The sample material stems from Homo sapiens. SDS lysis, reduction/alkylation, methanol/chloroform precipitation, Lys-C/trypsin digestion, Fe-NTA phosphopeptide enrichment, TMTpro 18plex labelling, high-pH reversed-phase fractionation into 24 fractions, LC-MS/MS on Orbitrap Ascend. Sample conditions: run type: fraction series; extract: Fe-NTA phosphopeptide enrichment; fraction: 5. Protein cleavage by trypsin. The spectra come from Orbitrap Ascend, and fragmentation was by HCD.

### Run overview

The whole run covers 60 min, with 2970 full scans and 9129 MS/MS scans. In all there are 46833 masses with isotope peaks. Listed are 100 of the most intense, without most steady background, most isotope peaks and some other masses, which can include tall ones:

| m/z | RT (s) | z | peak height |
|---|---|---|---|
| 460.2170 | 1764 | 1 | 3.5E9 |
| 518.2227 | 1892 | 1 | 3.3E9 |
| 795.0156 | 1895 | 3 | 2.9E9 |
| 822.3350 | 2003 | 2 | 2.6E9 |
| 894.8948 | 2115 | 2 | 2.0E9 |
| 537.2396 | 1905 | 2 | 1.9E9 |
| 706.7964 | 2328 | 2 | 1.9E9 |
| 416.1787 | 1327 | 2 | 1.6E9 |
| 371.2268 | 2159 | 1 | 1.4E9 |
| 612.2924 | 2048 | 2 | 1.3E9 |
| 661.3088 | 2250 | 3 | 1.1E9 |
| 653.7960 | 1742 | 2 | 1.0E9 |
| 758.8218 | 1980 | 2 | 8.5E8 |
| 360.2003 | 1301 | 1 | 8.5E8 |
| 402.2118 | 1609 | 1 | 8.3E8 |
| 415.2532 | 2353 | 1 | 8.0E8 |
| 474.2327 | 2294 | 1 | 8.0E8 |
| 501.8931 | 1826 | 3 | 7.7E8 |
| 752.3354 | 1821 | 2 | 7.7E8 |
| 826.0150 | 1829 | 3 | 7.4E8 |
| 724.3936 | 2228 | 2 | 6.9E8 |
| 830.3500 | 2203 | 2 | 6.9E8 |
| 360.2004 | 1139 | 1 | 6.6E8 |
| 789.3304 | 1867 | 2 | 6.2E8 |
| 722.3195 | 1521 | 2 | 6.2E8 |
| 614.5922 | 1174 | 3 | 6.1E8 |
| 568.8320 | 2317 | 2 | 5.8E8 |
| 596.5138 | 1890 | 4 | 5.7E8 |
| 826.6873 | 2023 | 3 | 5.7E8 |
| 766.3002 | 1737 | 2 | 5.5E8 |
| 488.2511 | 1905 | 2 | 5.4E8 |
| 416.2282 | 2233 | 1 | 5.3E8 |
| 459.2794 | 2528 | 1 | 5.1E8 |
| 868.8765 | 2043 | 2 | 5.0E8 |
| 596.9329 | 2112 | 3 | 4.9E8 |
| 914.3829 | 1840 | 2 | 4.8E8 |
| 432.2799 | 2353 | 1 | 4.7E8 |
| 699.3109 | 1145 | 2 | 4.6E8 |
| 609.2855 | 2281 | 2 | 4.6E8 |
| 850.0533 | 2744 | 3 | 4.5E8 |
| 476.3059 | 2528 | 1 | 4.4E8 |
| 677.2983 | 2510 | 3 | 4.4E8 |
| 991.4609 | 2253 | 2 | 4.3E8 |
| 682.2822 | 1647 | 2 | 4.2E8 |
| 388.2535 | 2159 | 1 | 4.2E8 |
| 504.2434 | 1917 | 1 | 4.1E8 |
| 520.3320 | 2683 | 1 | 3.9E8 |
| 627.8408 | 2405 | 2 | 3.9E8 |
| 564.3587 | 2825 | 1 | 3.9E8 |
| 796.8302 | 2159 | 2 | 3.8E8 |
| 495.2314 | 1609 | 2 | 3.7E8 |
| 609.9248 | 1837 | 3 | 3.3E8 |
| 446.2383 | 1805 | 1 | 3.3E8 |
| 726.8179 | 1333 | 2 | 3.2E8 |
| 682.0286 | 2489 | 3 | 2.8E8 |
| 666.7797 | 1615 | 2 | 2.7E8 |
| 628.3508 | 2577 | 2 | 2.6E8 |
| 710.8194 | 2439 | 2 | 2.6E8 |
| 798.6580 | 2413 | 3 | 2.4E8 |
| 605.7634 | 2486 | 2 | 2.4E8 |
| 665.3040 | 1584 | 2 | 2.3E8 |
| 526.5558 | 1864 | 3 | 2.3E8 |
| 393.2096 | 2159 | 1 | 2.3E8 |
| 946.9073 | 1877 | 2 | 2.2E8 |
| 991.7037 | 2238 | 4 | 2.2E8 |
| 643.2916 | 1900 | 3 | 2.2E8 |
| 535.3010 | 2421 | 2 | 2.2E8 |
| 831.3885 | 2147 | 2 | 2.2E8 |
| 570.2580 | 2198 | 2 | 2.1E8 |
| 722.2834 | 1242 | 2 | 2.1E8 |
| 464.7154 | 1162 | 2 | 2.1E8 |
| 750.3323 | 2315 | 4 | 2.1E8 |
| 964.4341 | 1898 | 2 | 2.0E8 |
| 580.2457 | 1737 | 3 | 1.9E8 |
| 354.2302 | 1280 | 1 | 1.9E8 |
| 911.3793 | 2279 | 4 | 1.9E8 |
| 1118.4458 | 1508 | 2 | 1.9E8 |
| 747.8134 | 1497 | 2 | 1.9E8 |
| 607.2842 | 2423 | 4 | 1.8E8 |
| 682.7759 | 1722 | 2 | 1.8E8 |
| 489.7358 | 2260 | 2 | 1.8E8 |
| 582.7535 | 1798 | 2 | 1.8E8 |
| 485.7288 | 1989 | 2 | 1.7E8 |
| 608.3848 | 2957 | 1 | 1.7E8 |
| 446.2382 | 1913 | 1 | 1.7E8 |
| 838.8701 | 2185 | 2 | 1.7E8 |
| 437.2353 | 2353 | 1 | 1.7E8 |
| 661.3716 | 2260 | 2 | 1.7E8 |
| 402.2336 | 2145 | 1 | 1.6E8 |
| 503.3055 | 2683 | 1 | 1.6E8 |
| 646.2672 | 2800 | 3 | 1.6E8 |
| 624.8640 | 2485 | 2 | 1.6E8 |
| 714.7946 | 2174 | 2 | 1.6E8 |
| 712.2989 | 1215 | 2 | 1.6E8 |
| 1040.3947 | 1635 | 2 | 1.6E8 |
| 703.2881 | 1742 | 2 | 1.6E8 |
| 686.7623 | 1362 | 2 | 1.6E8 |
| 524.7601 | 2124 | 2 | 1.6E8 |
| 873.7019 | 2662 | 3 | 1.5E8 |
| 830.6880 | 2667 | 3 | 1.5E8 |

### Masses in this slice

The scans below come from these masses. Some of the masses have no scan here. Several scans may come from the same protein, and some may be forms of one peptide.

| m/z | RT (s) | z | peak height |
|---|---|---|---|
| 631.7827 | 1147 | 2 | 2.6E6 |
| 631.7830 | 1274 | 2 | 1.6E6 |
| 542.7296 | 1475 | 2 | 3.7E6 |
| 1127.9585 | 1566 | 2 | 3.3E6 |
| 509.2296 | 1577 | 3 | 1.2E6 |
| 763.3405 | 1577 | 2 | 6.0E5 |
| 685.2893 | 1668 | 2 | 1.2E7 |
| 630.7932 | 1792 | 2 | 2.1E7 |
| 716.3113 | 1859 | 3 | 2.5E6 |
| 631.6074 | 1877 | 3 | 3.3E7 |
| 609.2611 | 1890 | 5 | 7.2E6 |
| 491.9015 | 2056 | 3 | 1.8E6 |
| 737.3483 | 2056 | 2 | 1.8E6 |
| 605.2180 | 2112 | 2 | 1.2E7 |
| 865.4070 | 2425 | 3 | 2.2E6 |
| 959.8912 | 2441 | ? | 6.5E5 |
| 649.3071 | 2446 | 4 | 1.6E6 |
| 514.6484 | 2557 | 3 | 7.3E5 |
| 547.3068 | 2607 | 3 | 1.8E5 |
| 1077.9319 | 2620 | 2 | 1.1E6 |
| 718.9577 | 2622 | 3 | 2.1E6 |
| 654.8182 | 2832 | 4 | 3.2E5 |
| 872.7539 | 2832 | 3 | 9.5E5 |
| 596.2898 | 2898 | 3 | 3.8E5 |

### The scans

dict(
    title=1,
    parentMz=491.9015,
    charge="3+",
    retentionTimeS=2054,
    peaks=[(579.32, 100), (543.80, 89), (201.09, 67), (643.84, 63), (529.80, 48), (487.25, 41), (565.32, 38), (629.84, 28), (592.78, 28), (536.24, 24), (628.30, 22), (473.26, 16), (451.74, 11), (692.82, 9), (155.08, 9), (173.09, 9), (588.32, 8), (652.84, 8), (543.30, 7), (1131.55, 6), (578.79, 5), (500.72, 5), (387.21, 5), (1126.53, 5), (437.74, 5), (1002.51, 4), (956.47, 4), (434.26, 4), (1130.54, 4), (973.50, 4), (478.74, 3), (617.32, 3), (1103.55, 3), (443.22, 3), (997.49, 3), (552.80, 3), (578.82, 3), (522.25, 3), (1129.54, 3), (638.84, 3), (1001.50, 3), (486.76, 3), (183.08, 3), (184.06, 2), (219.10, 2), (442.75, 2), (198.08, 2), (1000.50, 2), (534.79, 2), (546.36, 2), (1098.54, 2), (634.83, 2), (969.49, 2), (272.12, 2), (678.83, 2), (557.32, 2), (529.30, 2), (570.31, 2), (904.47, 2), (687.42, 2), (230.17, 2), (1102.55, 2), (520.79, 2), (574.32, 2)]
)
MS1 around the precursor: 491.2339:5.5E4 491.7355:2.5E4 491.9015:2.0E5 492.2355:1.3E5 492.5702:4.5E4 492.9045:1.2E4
Labelled peaks: y2-H2O 201.09 | y2 219.10 | y3-H2O 272.12 | b4-H3PO4 2+ 387.21 | b1 434.26 | b5-H3PO4 2+ 451.74 | b6-H3PO4 2+ 487.25 | b5 2+ 500.72 | b6 2+ 536.24 | b7-H3PO4 2+ 543.80 | b8-H3PO4 2+ 579.32 | b7 2+ 592.78 | b3-H3PO4 617.32 | b8 2+ 628.30 | b9-H3PO4 2+ 643.84 | b9 2+ 692.82 | b6-H3PO4 973.50
Likeliest peptide: [TMTpro]-ENS[Phospho]REALAEA (high, 99%)
From: Na(+)/H(+) exchange regulatory cofactor NHE-RF1 (NHERF1, O14745)

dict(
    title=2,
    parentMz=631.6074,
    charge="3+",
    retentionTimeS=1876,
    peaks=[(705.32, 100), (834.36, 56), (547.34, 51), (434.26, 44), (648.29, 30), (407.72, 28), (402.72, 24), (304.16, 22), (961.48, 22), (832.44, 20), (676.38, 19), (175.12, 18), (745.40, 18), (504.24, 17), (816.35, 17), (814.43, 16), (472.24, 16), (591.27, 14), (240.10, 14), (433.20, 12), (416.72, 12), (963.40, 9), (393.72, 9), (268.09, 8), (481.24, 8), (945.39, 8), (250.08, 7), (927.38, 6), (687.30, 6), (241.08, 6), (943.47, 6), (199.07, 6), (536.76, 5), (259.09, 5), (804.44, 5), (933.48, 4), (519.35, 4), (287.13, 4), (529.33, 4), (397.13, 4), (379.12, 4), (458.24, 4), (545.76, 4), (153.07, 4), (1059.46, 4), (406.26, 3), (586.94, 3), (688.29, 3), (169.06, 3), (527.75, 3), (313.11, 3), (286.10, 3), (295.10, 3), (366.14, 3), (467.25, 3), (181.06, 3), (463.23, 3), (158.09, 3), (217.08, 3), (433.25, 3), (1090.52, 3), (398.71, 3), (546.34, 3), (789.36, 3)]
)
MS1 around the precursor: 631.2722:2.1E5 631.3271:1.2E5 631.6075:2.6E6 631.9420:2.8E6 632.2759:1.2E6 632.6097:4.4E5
Labelled peaks: y1-NH3 158.09 | y1 175.12 | int(SE-H2O) 199.07 | int(SE) 217.08 | int(EE-H2O) 241.08 | int(EE) 259.09 | y2-NH3 287.13 | y2 304.16 | a1 406.26 | y3 433.20 | b1 434.26 | y4 504.24 | a2 519.35 | b2-H2O 529.33 | b2 547.34 | y5 591.27 | y6 648.29 | b3 676.38 | y7-H2O 687.30 | y7-NH3 688.29 | y7 705.32 | b4-H3PO4 745.40 | y8-H2O 816.35 | b5-H3PO4 832.44 | y8 834.36 | y9-H2O 945.39 | b6-H3PO4 961.48 | y9 963.40 | b6 1059.46 | b7-H3PO4 1090.52
Likeliest peptide: [TMTpro]-ELES[Phospho]SEEGGSAEER (medium, 75%); [TMTpro]-ELESS[Phospho]EEGGSAEER (very low, 25%)
These differ only in where the modification sits.
From: Protein Njmu-R1 (C17orf75, Q9HAS0)

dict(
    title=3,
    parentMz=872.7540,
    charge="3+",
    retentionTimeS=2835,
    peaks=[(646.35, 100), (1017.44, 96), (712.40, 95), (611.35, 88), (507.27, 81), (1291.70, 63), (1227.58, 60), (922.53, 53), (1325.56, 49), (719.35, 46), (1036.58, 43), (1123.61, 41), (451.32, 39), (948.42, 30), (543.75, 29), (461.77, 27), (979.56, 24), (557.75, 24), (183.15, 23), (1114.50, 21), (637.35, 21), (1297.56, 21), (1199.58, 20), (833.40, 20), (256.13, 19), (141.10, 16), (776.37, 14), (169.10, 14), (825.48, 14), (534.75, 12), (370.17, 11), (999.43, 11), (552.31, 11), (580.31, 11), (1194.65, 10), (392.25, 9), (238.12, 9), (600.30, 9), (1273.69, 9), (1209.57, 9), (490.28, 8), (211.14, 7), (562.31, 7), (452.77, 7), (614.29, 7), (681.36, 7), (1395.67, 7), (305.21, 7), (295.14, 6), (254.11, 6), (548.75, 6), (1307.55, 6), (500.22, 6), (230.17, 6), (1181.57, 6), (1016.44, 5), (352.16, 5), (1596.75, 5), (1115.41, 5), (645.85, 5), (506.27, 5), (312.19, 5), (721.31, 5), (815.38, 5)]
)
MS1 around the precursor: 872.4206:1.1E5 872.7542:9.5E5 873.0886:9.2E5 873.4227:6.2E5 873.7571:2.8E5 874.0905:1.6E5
Labelled peaks: int(PA-CO) 141.10 | int(PA) 169.10 | int(PL-CO) 183.15 | int(PL) 211.14 | int(PAS-H2O) 238.12 | int(PAS) 256.13 | cleaved tag 305.21 | int(PLT) 312.19 | int(PASGG) 370.17 | b1 392.25 | y1 451.32 | y5-H2O 2+ 452.77 | y5 2+ 461.77 | y6 2+ 490.28 | b2 507.27 | y8 2+ 562.31 | y2 611.35 | y10-H2O 2+ 637.35 | y10 2+ 646.35 | y3 712.40 | b4 719.35 | b5 776.37 | b6-H2O 815.38 | y4 825.48 | b6 833.40 | y5 922.53 | b7 948.42 | y6 979.56 | b8-H3PO4 1017.44 | y7 1036.58 | b9-H3PO4 1114.50 | b8 1115.41 | y8 1123.61 | y9 1194.65 | b10-H3PO4 1227.58 | y10-H2O 1273.69 | y10 1291.70 | a10 1297.56 | b10-H2O 1307.55 | b10 1325.56 | b12-H3PO4 1395.67 | b15-H3PO4 1596.75
Likeliest peptide: [TMTpro]-SDPDGGDS[Phospho]PLPASGGPLTC[Carbamidomethyl]K[TMTpro] (high, 99%)
From: Zinc finger protein 687 (ZNF687, Q8N1G0)

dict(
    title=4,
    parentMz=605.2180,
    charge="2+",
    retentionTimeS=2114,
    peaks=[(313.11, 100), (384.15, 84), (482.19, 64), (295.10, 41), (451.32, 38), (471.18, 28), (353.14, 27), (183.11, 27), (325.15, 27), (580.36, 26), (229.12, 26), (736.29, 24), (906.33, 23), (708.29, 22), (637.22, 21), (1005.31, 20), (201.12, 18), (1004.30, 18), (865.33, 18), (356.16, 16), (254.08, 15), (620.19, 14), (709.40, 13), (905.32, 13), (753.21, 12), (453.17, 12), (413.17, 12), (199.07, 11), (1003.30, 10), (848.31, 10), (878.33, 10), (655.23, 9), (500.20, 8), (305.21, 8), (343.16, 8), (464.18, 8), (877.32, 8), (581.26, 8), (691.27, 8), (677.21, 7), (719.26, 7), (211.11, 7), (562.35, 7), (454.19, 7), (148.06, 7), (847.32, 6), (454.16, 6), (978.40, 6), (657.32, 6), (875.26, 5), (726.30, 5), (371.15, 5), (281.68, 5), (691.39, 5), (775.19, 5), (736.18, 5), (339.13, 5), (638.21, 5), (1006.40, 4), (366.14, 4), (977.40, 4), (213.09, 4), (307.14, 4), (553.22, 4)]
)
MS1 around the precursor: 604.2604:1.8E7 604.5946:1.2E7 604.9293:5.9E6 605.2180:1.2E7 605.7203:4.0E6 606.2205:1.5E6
Labelled peaks: none made
Likeliest peptide: not identified

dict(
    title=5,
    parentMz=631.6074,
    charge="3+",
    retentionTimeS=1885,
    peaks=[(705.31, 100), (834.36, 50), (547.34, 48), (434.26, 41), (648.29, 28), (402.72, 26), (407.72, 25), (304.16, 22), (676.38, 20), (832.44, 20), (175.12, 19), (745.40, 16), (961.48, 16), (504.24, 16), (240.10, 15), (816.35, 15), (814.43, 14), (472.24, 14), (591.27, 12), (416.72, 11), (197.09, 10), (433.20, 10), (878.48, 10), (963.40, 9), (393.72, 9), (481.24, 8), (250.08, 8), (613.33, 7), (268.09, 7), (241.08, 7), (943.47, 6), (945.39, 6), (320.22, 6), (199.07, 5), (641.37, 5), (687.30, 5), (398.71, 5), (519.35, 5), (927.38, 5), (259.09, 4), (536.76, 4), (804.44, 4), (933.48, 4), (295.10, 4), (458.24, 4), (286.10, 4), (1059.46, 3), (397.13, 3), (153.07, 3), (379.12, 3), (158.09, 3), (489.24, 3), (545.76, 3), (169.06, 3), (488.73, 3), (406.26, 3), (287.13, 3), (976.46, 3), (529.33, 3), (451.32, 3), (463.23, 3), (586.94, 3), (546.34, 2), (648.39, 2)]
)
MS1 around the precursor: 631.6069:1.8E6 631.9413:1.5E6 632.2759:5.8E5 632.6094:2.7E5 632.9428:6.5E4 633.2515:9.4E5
Labelled peaks: y1-NH3 158.09 | y1 175.12 | int(EE-H2O) 241.08 | int(EE) 259.09 | y2-NH3 287.13 | y2 304.16 | a1 406.26 | y3 433.20 | b1 434.26 | y4 504.24 | a2 519.35 | b2-H2O 529.33 | b2 547.34 | y5 591.27 | y6 648.29 | a3 648.39 | b3 676.38 | y7-H2O 687.30 | y7 705.31 | b4-H3PO4 745.40 | y8-H2O 816.35 | b5-H3PO4 832.44 | y8 834.36 | y9-H2O 945.39 | b6-H3PO4 961.48 | y9 963.40 | b6 1059.46
Likeliest peptide: [TMTpro]-ELES[Phospho]SEEGGSAEER (medium, 75%); [TMTpro]-ELESS[Phospho]EEGGSAEER (very low, 25%)
These differ only in where the modification sits.
From: Protein Njmu-R1 (C17orf75, Q9HAS0)

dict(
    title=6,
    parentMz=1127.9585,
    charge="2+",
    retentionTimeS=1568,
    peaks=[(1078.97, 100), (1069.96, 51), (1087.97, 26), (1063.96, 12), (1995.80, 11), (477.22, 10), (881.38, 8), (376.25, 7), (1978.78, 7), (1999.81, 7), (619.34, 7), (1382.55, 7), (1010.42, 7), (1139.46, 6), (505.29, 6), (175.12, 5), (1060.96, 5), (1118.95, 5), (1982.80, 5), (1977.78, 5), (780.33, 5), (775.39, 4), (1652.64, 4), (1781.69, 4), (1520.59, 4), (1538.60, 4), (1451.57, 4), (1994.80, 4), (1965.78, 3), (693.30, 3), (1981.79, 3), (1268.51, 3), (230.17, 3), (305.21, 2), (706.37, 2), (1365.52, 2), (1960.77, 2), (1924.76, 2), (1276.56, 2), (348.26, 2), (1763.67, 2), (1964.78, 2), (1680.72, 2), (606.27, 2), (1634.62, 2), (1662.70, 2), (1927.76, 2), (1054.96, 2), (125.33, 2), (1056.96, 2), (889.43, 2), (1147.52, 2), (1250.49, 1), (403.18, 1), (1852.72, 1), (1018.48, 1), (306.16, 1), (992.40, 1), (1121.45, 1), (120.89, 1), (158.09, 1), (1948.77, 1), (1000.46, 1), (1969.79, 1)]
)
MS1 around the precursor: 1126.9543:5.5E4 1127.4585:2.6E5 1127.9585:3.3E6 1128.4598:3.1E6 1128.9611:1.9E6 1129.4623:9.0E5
Labelled peaks: y1-NH3 158.09 | y1 175.12 | cleaved tag 305.21 | y2 306.16 | a1 348.26 | b1 376.25 | y3-NH3 403.18 | y4 477.22 | b2 505.29 | y5 606.27 | b3 619.34 | y6 693.30 | b4 706.37 | b5-H3PO4 775.39 | y7 780.33 | y8 881.38 | b6-H3PO4 889.43 | y9-H2O 992.40 | y9 1010.42 | b7-H3PO4 1018.48 | p-H3PO4 2+ 1078.97 | p-H2O 2+ 1118.95 | y10-H2O 1121.45 | y10 1139.46 | b8-H3PO4 1147.52 | y11-H2O 1250.49 | y11 1268.51 | b9-H3PO4 1276.56 | y12-NH3 1365.52 | y12 1382.55 | y13-H3PO4 1451.57 | y14-H3PO4 1538.60 | y15-H3PO4 1652.64 | b13-H3PO4 1680.72 | y16-H3PO4 1781.69
Likeliest peptide: [TMTpro]-AENSS[Phospho]NEEETSSEGNMR (high, 98%)
From: SPARC-like protein 1 (SPARCL1, Q14515)

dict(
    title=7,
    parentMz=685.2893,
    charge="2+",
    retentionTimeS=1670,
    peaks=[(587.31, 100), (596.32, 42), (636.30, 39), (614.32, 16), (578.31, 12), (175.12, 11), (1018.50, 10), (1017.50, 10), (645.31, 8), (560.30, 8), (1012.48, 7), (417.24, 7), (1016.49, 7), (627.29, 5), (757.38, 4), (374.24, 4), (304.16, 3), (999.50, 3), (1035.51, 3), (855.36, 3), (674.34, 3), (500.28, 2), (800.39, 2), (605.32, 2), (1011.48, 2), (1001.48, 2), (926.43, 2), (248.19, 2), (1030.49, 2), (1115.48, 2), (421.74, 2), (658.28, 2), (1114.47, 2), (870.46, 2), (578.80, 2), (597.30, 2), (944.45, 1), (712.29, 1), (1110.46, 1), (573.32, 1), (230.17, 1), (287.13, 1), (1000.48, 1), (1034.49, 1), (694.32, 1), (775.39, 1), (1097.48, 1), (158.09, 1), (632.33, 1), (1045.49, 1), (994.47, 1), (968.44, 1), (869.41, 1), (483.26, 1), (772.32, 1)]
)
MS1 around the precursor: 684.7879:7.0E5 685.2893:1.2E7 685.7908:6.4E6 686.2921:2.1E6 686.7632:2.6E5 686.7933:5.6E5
Labelled peaks: y1-NH3 158.09 | y1 175.12 | y2-NH3 287.13 | y2 304.16 | y3 417.24 | y4-H3PO4 500.28 | b3-H3PO4 560.30 | y5-H3PO4 614.32 | p-H3PO4 2+ 636.30 | b3 658.28 | b4-H3PO4 674.34 | y5 712.29 | b4 772.32 | y7-H3PO4 800.39 | b5-H3PO4 855.36 | b6-H3PO4 968.44 | b7-H3PO4 1097.48
Likeliest peptide: [TMTpro]-S[Phospho]ADNT[Phospho]LER (high, 99%)
From: Membrane-associated guanylate kinase, WW and PDZ domain-containing protein 1 (MAGI1, Q96QZ7)

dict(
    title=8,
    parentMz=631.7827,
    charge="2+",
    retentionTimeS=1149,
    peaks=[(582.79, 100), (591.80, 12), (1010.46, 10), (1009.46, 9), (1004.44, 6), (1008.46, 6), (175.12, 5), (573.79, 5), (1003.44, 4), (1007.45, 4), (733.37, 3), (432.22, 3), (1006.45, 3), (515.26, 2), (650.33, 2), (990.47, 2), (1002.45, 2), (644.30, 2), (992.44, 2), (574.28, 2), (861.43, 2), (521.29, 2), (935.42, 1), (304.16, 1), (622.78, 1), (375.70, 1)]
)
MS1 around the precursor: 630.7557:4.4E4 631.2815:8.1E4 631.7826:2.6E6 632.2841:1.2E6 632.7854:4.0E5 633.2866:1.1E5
Labelled peaks: y1 175.12 | y2 304.16 | y3 432.22 | y4-H3PO4 515.26 | b2 521.29 | p-H3PO4 2+ 582.79 | p-H2O 2+ 622.78 | y5-H3PO4 644.30 | b3 650.33 | b4-H3PO4 733.37 | b5-H3PO4 861.43 | b6-H3PO4 990.47
Likeliest peptide: [TMTpro]-SEET[Phospho]QER (high, 99%)
From: Eukaryotic translation initiation factor 4B (EIF4B, P23588)

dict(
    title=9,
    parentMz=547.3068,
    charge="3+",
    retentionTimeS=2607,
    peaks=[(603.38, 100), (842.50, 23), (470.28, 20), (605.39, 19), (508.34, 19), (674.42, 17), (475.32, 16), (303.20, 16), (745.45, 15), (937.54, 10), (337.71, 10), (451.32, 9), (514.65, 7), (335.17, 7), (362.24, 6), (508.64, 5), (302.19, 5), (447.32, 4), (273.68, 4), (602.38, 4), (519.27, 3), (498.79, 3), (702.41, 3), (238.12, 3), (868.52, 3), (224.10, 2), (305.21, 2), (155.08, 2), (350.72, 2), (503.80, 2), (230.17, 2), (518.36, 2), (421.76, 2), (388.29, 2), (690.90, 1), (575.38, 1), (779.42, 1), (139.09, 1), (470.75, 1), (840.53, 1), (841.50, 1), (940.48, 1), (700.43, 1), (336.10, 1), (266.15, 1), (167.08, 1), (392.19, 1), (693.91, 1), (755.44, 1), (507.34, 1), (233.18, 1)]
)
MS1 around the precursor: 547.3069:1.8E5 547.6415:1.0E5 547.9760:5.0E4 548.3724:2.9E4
Labelled peaks: int(GP) 155.08 | int(PPA) 266.15 | y3 2+ 303.20 | cleaved tag 305.21 | int(PAS[Phospho]) 336.10 | y4-H3PO4 2+ 337.71 | b1 362.24 | y6-H3PO4 2+ 421.76 | a2 447.32 | y1 451.32 | y7-H3PO4 2+ 470.28 | y6 2+ 470.75 | b2 475.32 | y8-H3PO4 2+ 498.79 | y2 508.34 | p-H3PO4 3+ 514.65 | a3 518.36 | y7 2+ 519.27 | a4 575.38 | b4 603.38 | y3 605.39 | y4-H3PO4 674.42 | b5 700.43 | y5-H3PO4 745.45 | a7 840.53 | y6-H3PO4 842.50 | b7 868.52 | b8-H3PO4 937.54 | y6 940.48
Likeliest peptide: [TMTpro]-GLAGPPAS[Phospho]PGK[TMTpro] (high, 99%)
From: NHS-like protein 3 (NHSL3, Q9P206)

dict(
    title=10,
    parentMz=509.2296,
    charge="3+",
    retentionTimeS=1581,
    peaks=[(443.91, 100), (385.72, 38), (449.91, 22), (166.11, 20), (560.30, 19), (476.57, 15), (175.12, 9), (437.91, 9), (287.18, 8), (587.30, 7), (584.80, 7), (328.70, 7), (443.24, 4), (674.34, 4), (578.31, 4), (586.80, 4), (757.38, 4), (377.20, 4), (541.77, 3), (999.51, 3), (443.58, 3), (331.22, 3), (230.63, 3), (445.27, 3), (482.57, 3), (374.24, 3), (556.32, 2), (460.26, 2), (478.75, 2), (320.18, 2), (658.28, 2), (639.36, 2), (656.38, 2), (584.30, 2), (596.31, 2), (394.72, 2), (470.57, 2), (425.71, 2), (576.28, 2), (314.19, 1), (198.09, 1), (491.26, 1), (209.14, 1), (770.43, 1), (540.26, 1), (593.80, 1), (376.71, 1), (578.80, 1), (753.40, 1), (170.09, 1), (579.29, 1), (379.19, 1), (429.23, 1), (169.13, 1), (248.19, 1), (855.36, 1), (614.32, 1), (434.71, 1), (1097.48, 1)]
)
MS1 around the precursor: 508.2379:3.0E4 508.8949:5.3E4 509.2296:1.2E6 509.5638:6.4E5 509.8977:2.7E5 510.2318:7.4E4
Relative to scan 7, the neutral mass is about 156.10 Da heavier. The peaks in common include that scan's b3 and y1. Shifted by that mass: that scan's y2 to 460.26 (y3 here).
Labelled peaks: y2 2+ 166.11 | y1 175.12 | y3 2+ 230.63 | y4 2+ 287.18 | y2-NH3 314.19 | y5-H3PO4 2+ 328.70 | y2 331.22 | y6-H3PO4 2+ 385.72 | y6 2+ 434.71 | y3-NH3 443.24 | b2-H3PO4 445.27 | y3 460.26 | p-H3PO4 3+ 476.57 | y8-H3PO4 2+ 478.75 | y4-NH3 556.32 | b3-H3PO4 560.30 | y5-H3PO4 656.38 | b3 658.28 | b4-H3PO4 674.34 | y6-H3PO4 770.43 | b5-H3PO4 855.36 | b7-H3PO4 1097.48
Likeliest peptide: [TMTpro]-S[Phospho]ADNT[Phospho]LERR (high, 99%)
From: Membrane-associated guanylate kinase, WW and PDZ domain-containing protein 1 (MAGI1, Q96QZ7)

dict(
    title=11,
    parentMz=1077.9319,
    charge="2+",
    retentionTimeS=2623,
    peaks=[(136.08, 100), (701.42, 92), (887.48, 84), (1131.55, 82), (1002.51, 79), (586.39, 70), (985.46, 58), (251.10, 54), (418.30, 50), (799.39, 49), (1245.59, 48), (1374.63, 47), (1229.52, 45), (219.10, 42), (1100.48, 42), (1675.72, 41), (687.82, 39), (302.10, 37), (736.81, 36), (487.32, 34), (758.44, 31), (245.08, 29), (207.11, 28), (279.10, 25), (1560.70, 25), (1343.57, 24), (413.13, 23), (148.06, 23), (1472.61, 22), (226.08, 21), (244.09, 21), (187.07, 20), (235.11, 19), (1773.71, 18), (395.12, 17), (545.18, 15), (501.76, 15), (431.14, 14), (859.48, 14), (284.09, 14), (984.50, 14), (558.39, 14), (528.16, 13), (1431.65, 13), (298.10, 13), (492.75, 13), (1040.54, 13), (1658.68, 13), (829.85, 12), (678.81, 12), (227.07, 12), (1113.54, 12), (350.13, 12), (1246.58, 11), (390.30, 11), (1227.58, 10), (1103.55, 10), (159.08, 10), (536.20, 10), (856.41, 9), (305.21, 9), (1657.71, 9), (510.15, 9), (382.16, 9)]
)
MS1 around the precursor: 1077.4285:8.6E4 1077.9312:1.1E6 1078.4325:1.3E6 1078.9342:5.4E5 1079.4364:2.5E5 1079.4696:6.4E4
Labelled peaks: Imm-Y 136.08 | y1 148.06 | int(GE-CO) 159.08 | int(GE) 187.07 | int(YA-CO) 207.11 | y2 219.10 | int(EN-H2O) 226.08 | int(ED-H2O) 227.07 | int(YA) 235.11 | int(EN) 244.09 | int(ED) 245.08 | int(DY-CO) 251.10 | int(DY) 279.10 | int(DGE-H2O) 284.09 | int(DGE) 302.10 | cleaved tag 305.21 | int(DYA) 350.13 | y3 382.16 | a1 390.30 | b1 418.30 | int(GEDE) 431.14 | b2-H3PO4 487.32 | b3-H3PO4 586.39 | b4-H3PO4 701.42 | b5-H3PO4 758.44 | b4 799.39 | b5 856.41 | b6-H3PO4 887.48 | b6 985.46 | b7-H3PO4 1002.51 | b7 1100.48 | b8-H3PO4 1131.55 | b8 1229.52 | b9-H3PO4 1245.59 | b9 1343.57 | b10-H3PO4 1374.63 | b11-H3PO4 1431.65 | b10 1472.61 | b12-H3PO4 1560.70 | b12 1658.68 | b13-H3PO4 1675.72 | b13 1773.71
Likeliest peptide: [TMTpro]-LS[Phospho]VDGEDENEGEDYAE (high, 99%)
From: Eukaryotic translation initiation factor 4B (EIF4B, P23588)

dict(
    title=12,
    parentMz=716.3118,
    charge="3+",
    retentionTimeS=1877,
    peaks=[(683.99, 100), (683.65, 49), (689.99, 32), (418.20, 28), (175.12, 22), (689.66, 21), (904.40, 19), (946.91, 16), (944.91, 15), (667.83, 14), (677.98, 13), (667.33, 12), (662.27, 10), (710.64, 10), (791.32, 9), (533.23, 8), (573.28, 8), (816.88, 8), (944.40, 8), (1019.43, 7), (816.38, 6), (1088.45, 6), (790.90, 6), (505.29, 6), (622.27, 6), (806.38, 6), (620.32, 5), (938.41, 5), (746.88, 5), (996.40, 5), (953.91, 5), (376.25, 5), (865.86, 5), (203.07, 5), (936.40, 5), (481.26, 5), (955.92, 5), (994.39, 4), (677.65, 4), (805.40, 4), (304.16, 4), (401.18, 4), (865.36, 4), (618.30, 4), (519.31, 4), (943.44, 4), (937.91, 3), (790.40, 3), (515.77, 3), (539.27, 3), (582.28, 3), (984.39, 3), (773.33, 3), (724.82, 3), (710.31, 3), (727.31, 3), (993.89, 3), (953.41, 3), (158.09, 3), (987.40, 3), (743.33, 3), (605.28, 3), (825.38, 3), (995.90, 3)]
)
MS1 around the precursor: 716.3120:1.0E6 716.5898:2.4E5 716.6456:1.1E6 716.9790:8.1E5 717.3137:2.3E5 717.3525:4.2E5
Labelled peaks: y1-NH3 158.09 | y1 175.12 | y2 304.16 | b1 376.25 | y3-NH3 401.18 | y3 418.20 | b6 2+ 481.26 | b2 505.29 | b7-H3PO4 2+ 515.77 | y4 533.23 | b8-H3PO4 2+ 573.28 | b8 2+ 622.27 | y5 662.27 | p-H3PO4 3+ 683.65 | p-H3PO4 3+ M+1 683.99 | p-H2O 3+ 710.31 | p-NH3 3+ 710.64 | b10 2+ 743.33 | y6 791.32 | b5 805.40 | b12-H3PO4 2+ 816.38 | b12-H3PO4 2+ M+1 816.88 | b12 2+ 865.36 | b12 2+ M+1 865.86 | y7 904.40 | b14-H3PO4 2+ 937.91 | b14-H3PO4 2+ M+1 938.41 | y8 1019.43 | y9-H3PO4 1088.45
Likeliest peptide: [TMTpro]-AENGERS[Phospho]DLEEDNER (high, 99%)
From: Zinc finger CCCH domain-containing protein 15 (ZC3H15, Q8WU90)

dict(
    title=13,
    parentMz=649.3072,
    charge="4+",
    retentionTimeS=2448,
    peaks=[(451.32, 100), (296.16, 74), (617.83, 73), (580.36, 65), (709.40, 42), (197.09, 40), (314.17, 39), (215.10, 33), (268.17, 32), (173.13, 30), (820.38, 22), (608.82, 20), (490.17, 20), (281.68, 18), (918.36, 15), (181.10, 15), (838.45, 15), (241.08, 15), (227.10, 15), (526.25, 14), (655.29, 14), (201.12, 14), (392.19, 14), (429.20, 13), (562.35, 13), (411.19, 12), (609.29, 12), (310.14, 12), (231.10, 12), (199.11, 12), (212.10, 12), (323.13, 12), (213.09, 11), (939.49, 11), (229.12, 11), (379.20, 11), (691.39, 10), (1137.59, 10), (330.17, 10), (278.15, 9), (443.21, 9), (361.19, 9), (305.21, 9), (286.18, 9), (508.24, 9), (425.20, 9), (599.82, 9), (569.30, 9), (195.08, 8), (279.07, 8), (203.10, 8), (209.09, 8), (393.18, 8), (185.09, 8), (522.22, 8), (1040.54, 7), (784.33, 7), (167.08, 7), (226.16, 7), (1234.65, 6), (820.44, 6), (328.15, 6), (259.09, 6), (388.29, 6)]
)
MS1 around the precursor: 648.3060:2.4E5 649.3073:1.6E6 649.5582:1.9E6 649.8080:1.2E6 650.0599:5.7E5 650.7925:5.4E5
Labelled peaks: int(TV-CO) 173.13 | int(PT-H2O) 181.10 | int(TT-H2O) 185.09 | b2-H2O 197.09 | int(PT) 199.11 | int(TV) 201.12 | int(TT) 203.10 | int(EP-H2O) 209.09 | int(PN) 212.10 | int(ET-H2O) 213.09 | b2 215.10 | y1 2+ 226.16 | int(EP) 227.10 | int(VE) 229.12 | int(ET) 231.10 | int(EE-H2O) 241.08 | int(EE) 259.09 | int(T[Phospho]P) 279.07 | y2-H2O 2+ 281.68 | a3 286.18 | b3-H2O 296.16 | cleaved tag 305.21 | int(PET-H2O) 310.14 | b3 314.17 | int(PET) 328.15 | int(TVE) 330.17 | b4-H2O 425.20 | int(PTTE) 429.20 | b4 443.21 | y1 451.32 | int(PPTTE) 526.25 | y2-H2O 562.35 | y7 2+ 569.30 | y2 580.36 | y8-H2O 2+ 608.82 | y8 2+ 617.83 | int(PPTTEE) 655.29 | y3-H2O 691.39 | y3 709.40 | y4-H2O 820.44 | y4 838.45 | y5 939.49 | y6 1040.54 | y7 1137.59 | y8 1234.65
Likeliest peptide: [Acetyl]-ATVEPETT[Phospho]PTPNPPTTEEEK[TMTpro] (low, 50%); [Acetyl]-ATVEPETTPT[Phospho]PNPPTTEEEK[TMTpro] (low, 40%); [Acetyl]-ATVEPET[Phospho]TPTPNPPTTEEEK[TMTpro] (very low, 10%)
These differ only in where the modification sits.
From: Eukaryotic translation initiation factor 4E (EIF4E, P06730)

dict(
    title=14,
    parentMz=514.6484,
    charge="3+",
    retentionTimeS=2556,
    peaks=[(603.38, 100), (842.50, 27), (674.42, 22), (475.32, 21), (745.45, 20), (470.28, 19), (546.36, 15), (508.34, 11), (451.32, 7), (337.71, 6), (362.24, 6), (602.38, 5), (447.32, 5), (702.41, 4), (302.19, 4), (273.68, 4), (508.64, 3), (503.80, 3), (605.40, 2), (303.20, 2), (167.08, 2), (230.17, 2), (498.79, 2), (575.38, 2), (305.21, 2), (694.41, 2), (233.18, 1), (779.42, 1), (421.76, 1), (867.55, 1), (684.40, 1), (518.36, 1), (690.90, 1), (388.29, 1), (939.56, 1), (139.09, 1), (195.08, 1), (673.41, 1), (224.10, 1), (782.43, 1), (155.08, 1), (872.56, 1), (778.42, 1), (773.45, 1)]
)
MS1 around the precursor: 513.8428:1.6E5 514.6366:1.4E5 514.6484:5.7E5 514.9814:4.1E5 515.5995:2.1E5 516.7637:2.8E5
Compared with scan 9, the neutral mass is about 97.98 Da lighter. Recurring here: that scan's b1, b2, b4, y1, y2, y3 and y3 2+. Shifted by that mass, divided by the ion's charge: scan 9's y6 to 842.50, y6 2+ to 421.76, y7 2+ to 470.28.
Labelled peaks: int(S[Dehydrated]P-CO) 139.09 | int(GP) 155.08 | int(S[Dehydrated]P) 167.08 | int(S[Dehydrated]PG) 224.10 | y3 2+ 303.20 | cleaved tag 305.21 | y4 2+ 337.71 | b1 362.24 | y6 2+ 421.76 | a2 447.32 | y1 451.32 | y7 2+ 470.28 | b2 475.32 | y8 2+ 498.79 | y2 508.34 | p-H2O 3+ 508.64 | a3 518.36 | b3 546.36 | a4 575.38 | b4 603.38 | y3 605.40 | y4 674.42 | y5 745.45 | y6 842.50 | y7 939.56
Likeliest peptide: [TMTpro]-GLAGPPAS[Dehydrated]PGK[TMTpro] (fairly high, 90%)
From: NHS-like protein 3 (NHSL3, Q9P206)

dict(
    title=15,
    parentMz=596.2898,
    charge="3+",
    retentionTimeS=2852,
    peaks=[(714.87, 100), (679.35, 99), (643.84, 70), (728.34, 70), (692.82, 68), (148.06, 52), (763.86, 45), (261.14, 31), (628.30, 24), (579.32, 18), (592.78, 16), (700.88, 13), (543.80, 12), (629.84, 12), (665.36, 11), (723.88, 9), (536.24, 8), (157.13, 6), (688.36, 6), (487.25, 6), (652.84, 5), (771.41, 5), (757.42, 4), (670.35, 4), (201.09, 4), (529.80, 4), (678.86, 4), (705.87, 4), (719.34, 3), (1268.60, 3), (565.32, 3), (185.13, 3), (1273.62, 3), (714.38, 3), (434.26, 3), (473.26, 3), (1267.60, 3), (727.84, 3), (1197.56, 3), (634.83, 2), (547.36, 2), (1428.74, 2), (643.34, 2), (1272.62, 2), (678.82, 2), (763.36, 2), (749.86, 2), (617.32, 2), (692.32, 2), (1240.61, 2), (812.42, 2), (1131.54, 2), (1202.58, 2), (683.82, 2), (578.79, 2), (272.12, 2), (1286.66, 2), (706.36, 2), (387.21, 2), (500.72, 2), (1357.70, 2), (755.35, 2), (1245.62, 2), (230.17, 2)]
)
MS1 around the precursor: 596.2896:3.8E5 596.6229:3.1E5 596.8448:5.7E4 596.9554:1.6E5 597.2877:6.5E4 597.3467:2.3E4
Compared with scan 1, the neutral mass is about 313.16 Da heavier. Recurring here: scan 1's b1, b5 2+, b6 2+, b7 2+, b8 2+ and b9 2+.
Labelled peaks: y1 148.06 | int(AL-CO) 157.13 | int(AL) 185.13 | int(EA) 201.09 | y2 261.14 | int(AEA) 272.12 | b4-H3PO4 2+ 387.21 | b1 434.26 | b6-H3PO4 2+ 487.25 | b5 2+ 500.72 | b6 2+ 536.24 | b7-H3PO4 2+ 543.80 | b8-H3PO4 2+ 579.32 | b7 2+ 592.78 | b3-H3PO4 617.32 | b8 2+ 628.30 | b9-H3PO4 2+ 643.84 | b10-H3PO4 2+ 679.35 | b9-H2O 2+ 683.82 | b9 2+ 692.82 | b11-H3PO4 2+ 714.87 | b10-H2O 2+ 719.34 | b10 2+ 728.34 | b11-NH3 2+ 755.35 | b11 2+ 763.86 | b12-H3PO4 2+ 771.41 | b9-H3PO4 1286.66 | b10-H3PO4 1357.70 | b11-H3PO4 1428.74
Likeliest peptide: [TMTpro]-ENS[Phospho]REALAEAALE (high, 99%)
From: Na(+)/H(+) exchange regulatory cofactor NHE-RF1 (NHERF1, O14745)

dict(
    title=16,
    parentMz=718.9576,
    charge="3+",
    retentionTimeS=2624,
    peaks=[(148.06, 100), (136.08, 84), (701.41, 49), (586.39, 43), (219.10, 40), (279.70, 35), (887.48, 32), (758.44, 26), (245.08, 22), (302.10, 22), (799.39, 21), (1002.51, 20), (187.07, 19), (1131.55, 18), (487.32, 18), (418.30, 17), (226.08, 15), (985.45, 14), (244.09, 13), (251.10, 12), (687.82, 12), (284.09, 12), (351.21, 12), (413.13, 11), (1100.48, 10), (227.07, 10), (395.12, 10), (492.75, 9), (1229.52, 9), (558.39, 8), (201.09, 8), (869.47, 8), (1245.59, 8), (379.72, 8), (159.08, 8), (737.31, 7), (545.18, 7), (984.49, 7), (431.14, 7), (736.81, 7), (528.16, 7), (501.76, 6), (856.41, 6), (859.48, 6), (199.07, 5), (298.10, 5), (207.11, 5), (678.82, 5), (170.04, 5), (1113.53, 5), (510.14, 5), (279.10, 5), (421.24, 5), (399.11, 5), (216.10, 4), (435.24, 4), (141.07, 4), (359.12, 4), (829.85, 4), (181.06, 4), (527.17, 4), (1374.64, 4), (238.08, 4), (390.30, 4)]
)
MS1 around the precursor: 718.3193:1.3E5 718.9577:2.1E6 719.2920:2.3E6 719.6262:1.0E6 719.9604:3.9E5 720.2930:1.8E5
The same neutral mass as scan 11, at another charge and at about the same time. The peaks in common include scan 11's b1, b4, b5, b6, b7, b8, y1 and y2.
Labelled peaks: Imm-Y 136.08 | y1 148.06 | int(GE-CO) 159.08 | int(GE) 187.07 | y2-H2O 201.09 | int(EN-CO) 216.10 | y2 219.10 | int(EN-H2O) 226.08 | int(ED-H2O) 227.07 | int(EN) 244.09 | int(ED) 245.08 | int(DY-CO) 251.10 | int(DY) 279.10 | int(DGE-H2O) 284.09 | int(DGE) 302.10 | int(DEN) 359.12 | a1 390.30 | b1 418.30 | int(GEDE) 431.14 | b2-H3PO4 487.32 | b3-H3PO4 586.39 | b4-H3PO4 701.41 | b5-H3PO4 758.44 | b4 799.39 | b5 856.41 | b6-H3PO4 887.48 | b6 985.45 | b7-H3PO4 1002.51 | b7 1100.48 | b8-H3PO4 1131.55 | b8 1229.52 | b9-H3PO4 1245.59 | b10-H3PO4 1374.64
Likeliest peptide: [TMTpro]-LS[Phospho]VDGEDENEGEDYAE (high, 99%)
From: Eukaryotic translation initiation factor 4B (EIF4B, P23588)

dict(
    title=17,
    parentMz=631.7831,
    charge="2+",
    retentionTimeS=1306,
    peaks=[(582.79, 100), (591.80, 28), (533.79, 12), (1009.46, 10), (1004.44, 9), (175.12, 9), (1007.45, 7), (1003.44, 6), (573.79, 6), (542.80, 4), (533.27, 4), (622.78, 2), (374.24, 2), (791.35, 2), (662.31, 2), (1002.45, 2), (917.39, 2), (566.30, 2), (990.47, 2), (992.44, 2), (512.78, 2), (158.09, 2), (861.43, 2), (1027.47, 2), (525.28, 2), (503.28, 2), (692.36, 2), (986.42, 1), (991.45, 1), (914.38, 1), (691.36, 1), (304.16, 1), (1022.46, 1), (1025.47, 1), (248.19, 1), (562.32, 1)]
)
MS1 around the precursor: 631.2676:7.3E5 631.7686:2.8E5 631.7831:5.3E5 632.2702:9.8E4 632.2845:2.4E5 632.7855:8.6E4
Labelled peaks: y1-NH3 158.09 | y1 175.12 | y2 304.16 | b2-H3PO4 503.28 | y4 533.27 | p-H3PO4 2+ 582.79 | p-H2O 2+ 622.78 | y5 662.31 | y6 791.35 | b5-H3PO4 861.43 | b6-H3PO4 990.47
Likeliest peptide: [TMTpro]-S[Phospho]EETQER (high, 99%)
From: Eukaryotic translation initiation factor 4B (EIF4B, P23588)

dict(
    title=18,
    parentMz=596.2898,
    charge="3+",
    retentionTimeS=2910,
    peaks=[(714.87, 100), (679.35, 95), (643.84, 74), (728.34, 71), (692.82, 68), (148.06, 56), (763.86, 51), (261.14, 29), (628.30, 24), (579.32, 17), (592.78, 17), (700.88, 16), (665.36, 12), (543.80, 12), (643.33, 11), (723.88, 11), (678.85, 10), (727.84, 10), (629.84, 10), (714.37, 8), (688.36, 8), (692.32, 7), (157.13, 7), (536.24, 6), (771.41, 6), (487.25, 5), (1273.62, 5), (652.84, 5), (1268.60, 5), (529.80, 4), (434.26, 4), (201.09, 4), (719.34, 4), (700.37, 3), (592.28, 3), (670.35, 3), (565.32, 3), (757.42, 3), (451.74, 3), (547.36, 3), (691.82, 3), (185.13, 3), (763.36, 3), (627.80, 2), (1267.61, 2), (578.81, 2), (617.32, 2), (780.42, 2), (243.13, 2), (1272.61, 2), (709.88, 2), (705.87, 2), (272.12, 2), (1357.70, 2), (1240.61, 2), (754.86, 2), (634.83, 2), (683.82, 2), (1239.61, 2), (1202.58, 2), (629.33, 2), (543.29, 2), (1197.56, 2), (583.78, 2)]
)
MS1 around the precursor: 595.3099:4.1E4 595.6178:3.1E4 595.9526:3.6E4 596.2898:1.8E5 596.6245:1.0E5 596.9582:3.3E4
Same precursor as scan 15. The peaks in common include that scan's b6 2+, b7 2+, b8 2+, b9 2+, b10 2+, b11 2+, y1 and y2.
Labelled peaks: y1 148.06 | int(AL-CO) 157.13 | int(AL) 185.13 | int(EA) 201.09 | y2-H2O 243.13 | y2 261.14 | int(AEA) 272.12 | b1 434.26 | b5-H3PO4 2+ 451.74 | b6-H3PO4 2+ 487.25 | b6 2+ 536.24 | b7-H3PO4 2+ 543.80 | b8-H3PO4 2+ 579.32 | b7-H2O 2+ 583.78 | b7 2+ 592.78 | b3-H3PO4 617.32 | b8 2+ 628.30 | b9-H3PO4 2+ 643.84 | b10-H3PO4 2+ 679.35 | b9-H2O 2+ 683.82 | b9 2+ 692.82 | b11-H3PO4 2+ 714.87 | b10-H2O 2+ 719.34 | b10 2+ 728.34 | b11-H2O 2+ 754.86 | b11 2+ 763.86 | b12-H3PO4 2+ 771.41 | b10-H3PO4 1357.70
Likeliest peptide: [TMTpro]-ENS[Phospho]REALAEAALE (high, 99%)
From: Na(+)/H(+) exchange regulatory cofactor NHE-RF1 (NHERF1, O14745)

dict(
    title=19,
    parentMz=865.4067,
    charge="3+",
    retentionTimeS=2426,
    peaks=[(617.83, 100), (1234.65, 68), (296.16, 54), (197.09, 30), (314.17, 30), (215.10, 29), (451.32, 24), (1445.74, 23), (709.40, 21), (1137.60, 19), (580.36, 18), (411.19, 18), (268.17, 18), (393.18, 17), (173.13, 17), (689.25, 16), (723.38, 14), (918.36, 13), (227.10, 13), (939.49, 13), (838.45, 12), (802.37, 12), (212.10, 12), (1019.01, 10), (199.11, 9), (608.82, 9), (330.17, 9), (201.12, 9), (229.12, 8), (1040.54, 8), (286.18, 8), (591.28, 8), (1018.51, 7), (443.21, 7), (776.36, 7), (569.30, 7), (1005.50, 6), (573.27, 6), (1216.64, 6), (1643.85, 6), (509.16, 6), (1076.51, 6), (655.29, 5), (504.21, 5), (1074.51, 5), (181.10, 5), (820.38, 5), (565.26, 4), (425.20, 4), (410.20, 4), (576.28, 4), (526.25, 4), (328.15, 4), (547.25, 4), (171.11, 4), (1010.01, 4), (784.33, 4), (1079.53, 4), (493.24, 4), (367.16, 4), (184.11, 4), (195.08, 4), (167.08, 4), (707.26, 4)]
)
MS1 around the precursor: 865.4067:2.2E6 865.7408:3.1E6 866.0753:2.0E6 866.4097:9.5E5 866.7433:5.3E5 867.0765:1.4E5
Labelled peaks: int(PT-CO) 171.11 | int(TV-CO) 173.13 | int(PT-H2O) 181.10 | int(PN-CO) 184.11 | b2-H2O 197.09 | int(PT) 199.11 | int(TV) 201.12 | int(PN) 212.10 | b2 215.10 | int(EP) 227.10 | int(VE) 229.12 | a3 286.18 | b3-H2O 296.16 | b3 314.17 | int(PET) 328.15 | int(TVE) 330.17 | int(PTPN) 410.20 | b4-H2O 425.20 | b4 443.21 | y1 451.32 | int(PETT[Phospho]) 509.16 | int(PPTTE) 526.25 | y7 2+ 569.30 | y2 580.36 | y8-H2O 2+ 608.82 | y8 2+ 617.83 | int(PPTTEE) 655.29 | int(PETT[Phospho]PT) 707.26 | y3 709.40 | y10 2+ 723.38 | y4 838.45 | y5 939.49 | y6 1040.54 | y16 2+ 1076.51 | y7 1137.60 | y8-H2O 1216.64 | y8 1234.65 | y10 1445.74 | y12 1643.85
Likeliest peptide: [Acetyl]-ATVEPETT[Phospho]PTPNPPTTEEEK[TMTpro] (medium, 75%); [Acetyl]-ATVEPET[Phospho]TPTPNPPTTEEEK[TMTpro] (very low, 20%); [Acetyl]-ATVEPETTPT[Phospho]PNPPTTEEEK[TMTpro] (very low, 5%)
These differ only in where the modification sits.
From: Eukaryotic translation initiation factor 4E (EIF4E, P06730)

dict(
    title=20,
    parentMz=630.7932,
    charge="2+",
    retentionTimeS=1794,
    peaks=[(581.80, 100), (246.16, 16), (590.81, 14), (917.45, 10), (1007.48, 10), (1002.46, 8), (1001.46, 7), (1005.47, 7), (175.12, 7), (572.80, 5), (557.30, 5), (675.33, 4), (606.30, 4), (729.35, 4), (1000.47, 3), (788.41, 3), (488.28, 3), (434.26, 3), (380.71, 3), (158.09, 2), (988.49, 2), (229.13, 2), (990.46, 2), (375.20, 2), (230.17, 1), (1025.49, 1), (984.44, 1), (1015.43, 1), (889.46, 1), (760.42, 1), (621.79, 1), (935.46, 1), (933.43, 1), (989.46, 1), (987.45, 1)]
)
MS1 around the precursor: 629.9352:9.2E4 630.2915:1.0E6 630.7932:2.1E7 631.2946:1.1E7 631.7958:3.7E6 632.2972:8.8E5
Labelled peaks: y1-NH3 158.09 | y1 175.12 | y2-NH3 229.13 | y2 246.16 | y3 375.20 | b1 434.26 | y4 488.28 | y5-H3PO4 557.30 | p-H3PO4 2+ 581.80 | b3 606.30 | p-H2O 2+ 621.79 | b4-H3PO4 675.33 | y7-H3PO4 729.35 | b5-H3PO4 788.41 | b6-H3PO4 917.45 | b7-H3PO4 988.49 | b6 1015.43
Likeliest peptide: [TMTpro]-EGDS[Phospho]LEAR (high, 99%)
From: Proline and serine-rich protein 3 (PROSER3, Q2NL68)

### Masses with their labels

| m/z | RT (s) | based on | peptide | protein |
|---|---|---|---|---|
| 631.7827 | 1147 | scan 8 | [TMTpro]-SEET[Phospho]QER | EIF4B |
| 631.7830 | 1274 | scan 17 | [TMTpro]-S[Phospho]EETQER | EIF4B |
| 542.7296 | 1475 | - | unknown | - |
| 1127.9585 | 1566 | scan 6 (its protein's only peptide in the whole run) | [TMTpro]-AENSS[Phospho]NEEETSSEGNMR | SPARCL1 (rests on one peptide) |
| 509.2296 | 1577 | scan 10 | [TMTpro]-S[Phospho]ADNT[Phospho]LERR | MAGI1 |
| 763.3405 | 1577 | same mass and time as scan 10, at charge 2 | [TMTpro]-S[Phospho]ADNT[Phospho]LERR | MAGI1 |
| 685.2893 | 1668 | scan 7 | [TMTpro]-S[Phospho]ADNT[Phospho]LER | MAGI1 |
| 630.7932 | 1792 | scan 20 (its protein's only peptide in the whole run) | [TMTpro]-EGDS[Phospho]LEAR | PROSER3 (rests on one peptide) |
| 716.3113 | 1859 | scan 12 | [TMTpro]-AENGERS[Phospho]DLEEDNER | ZC3H15 |
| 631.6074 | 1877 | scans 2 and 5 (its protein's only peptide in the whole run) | [TMTpro]-ELES[Phospho]SEEGGSAEER (site uncertain) | C17orf75 (rests on one peptide) |
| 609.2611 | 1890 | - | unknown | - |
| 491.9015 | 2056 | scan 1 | [TMTpro]-ENS[Phospho]REALAEA | NHERF1 |
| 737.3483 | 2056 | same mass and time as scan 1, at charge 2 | [TMTpro]-ENS[Phospho]REALAEA | NHERF1 |
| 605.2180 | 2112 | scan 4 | unknown | - |
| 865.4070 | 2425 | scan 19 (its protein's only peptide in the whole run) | [Acetyl]-ATVEPETT[Phospho]PTPNPPTTEEEK[TMTpro] (site uncertain) | EIF4E (rests on one peptide) |
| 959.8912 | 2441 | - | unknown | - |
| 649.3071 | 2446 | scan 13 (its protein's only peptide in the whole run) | [Acetyl]-ATVEPETT[Phospho]PTPNPPTTEEEK[TMTpro] (site uncertain) | EIF4E (rests on one peptide) |
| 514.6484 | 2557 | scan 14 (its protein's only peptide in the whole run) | [TMTpro]-GLAGPPAS[Dehydrated]PGK[TMTpro] | NHSL3 (rests on one peptide) |
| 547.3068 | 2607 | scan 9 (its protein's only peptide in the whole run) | [TMTpro]-GLAGPPAS[Phospho]PGK[TMTpro] | NHSL3 (rests on one peptide) |
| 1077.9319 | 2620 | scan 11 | [TMTpro]-LS[Phospho]VDGEDENEGEDYAE | EIF4B |
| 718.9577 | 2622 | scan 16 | [TMTpro]-LS[Phospho]VDGEDENEGEDYAE | EIF4B |
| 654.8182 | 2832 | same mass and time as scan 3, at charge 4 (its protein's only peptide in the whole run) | [TMTpro]-SDPDGGDS[Phospho]PLPASGGPLTC[Carbamidomethyl]K[TMTpro] | ZNF687 (rests on one peptide) |
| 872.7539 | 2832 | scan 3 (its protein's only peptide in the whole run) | [TMTpro]-SDPDGGDS[Phospho]PLPASGGPLTC[Carbamidomethyl]K[TMTpro] | ZNF687 (rests on one peptide) |
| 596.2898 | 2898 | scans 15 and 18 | [TMTpro]-ENS[Phospho]REALAEAALE | NHERF1 |

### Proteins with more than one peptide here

- Scans 1, 15 and 18: 2 peptides of Na(+)/H(+) exchange regulatory cofactor NHE-RF1 (NHERF1, O14745). These scans cover residues 267-279 of its 358 residues.
- Scans 7 and 10: 2 peptides of Membrane-associated guanylate kinase, WW and PDZ domain-containing protein 1 (MAGI1, Q96QZ7). These scans cover residues 1361-1369 of its 1491 residues.
- Scans 8, 11, 16 and 17: 2 peptides of Eukaryotic translation initiation factor 4B (EIF4B, P23588). These scans cover residues 409-415 and 596-611 of its 611 residues.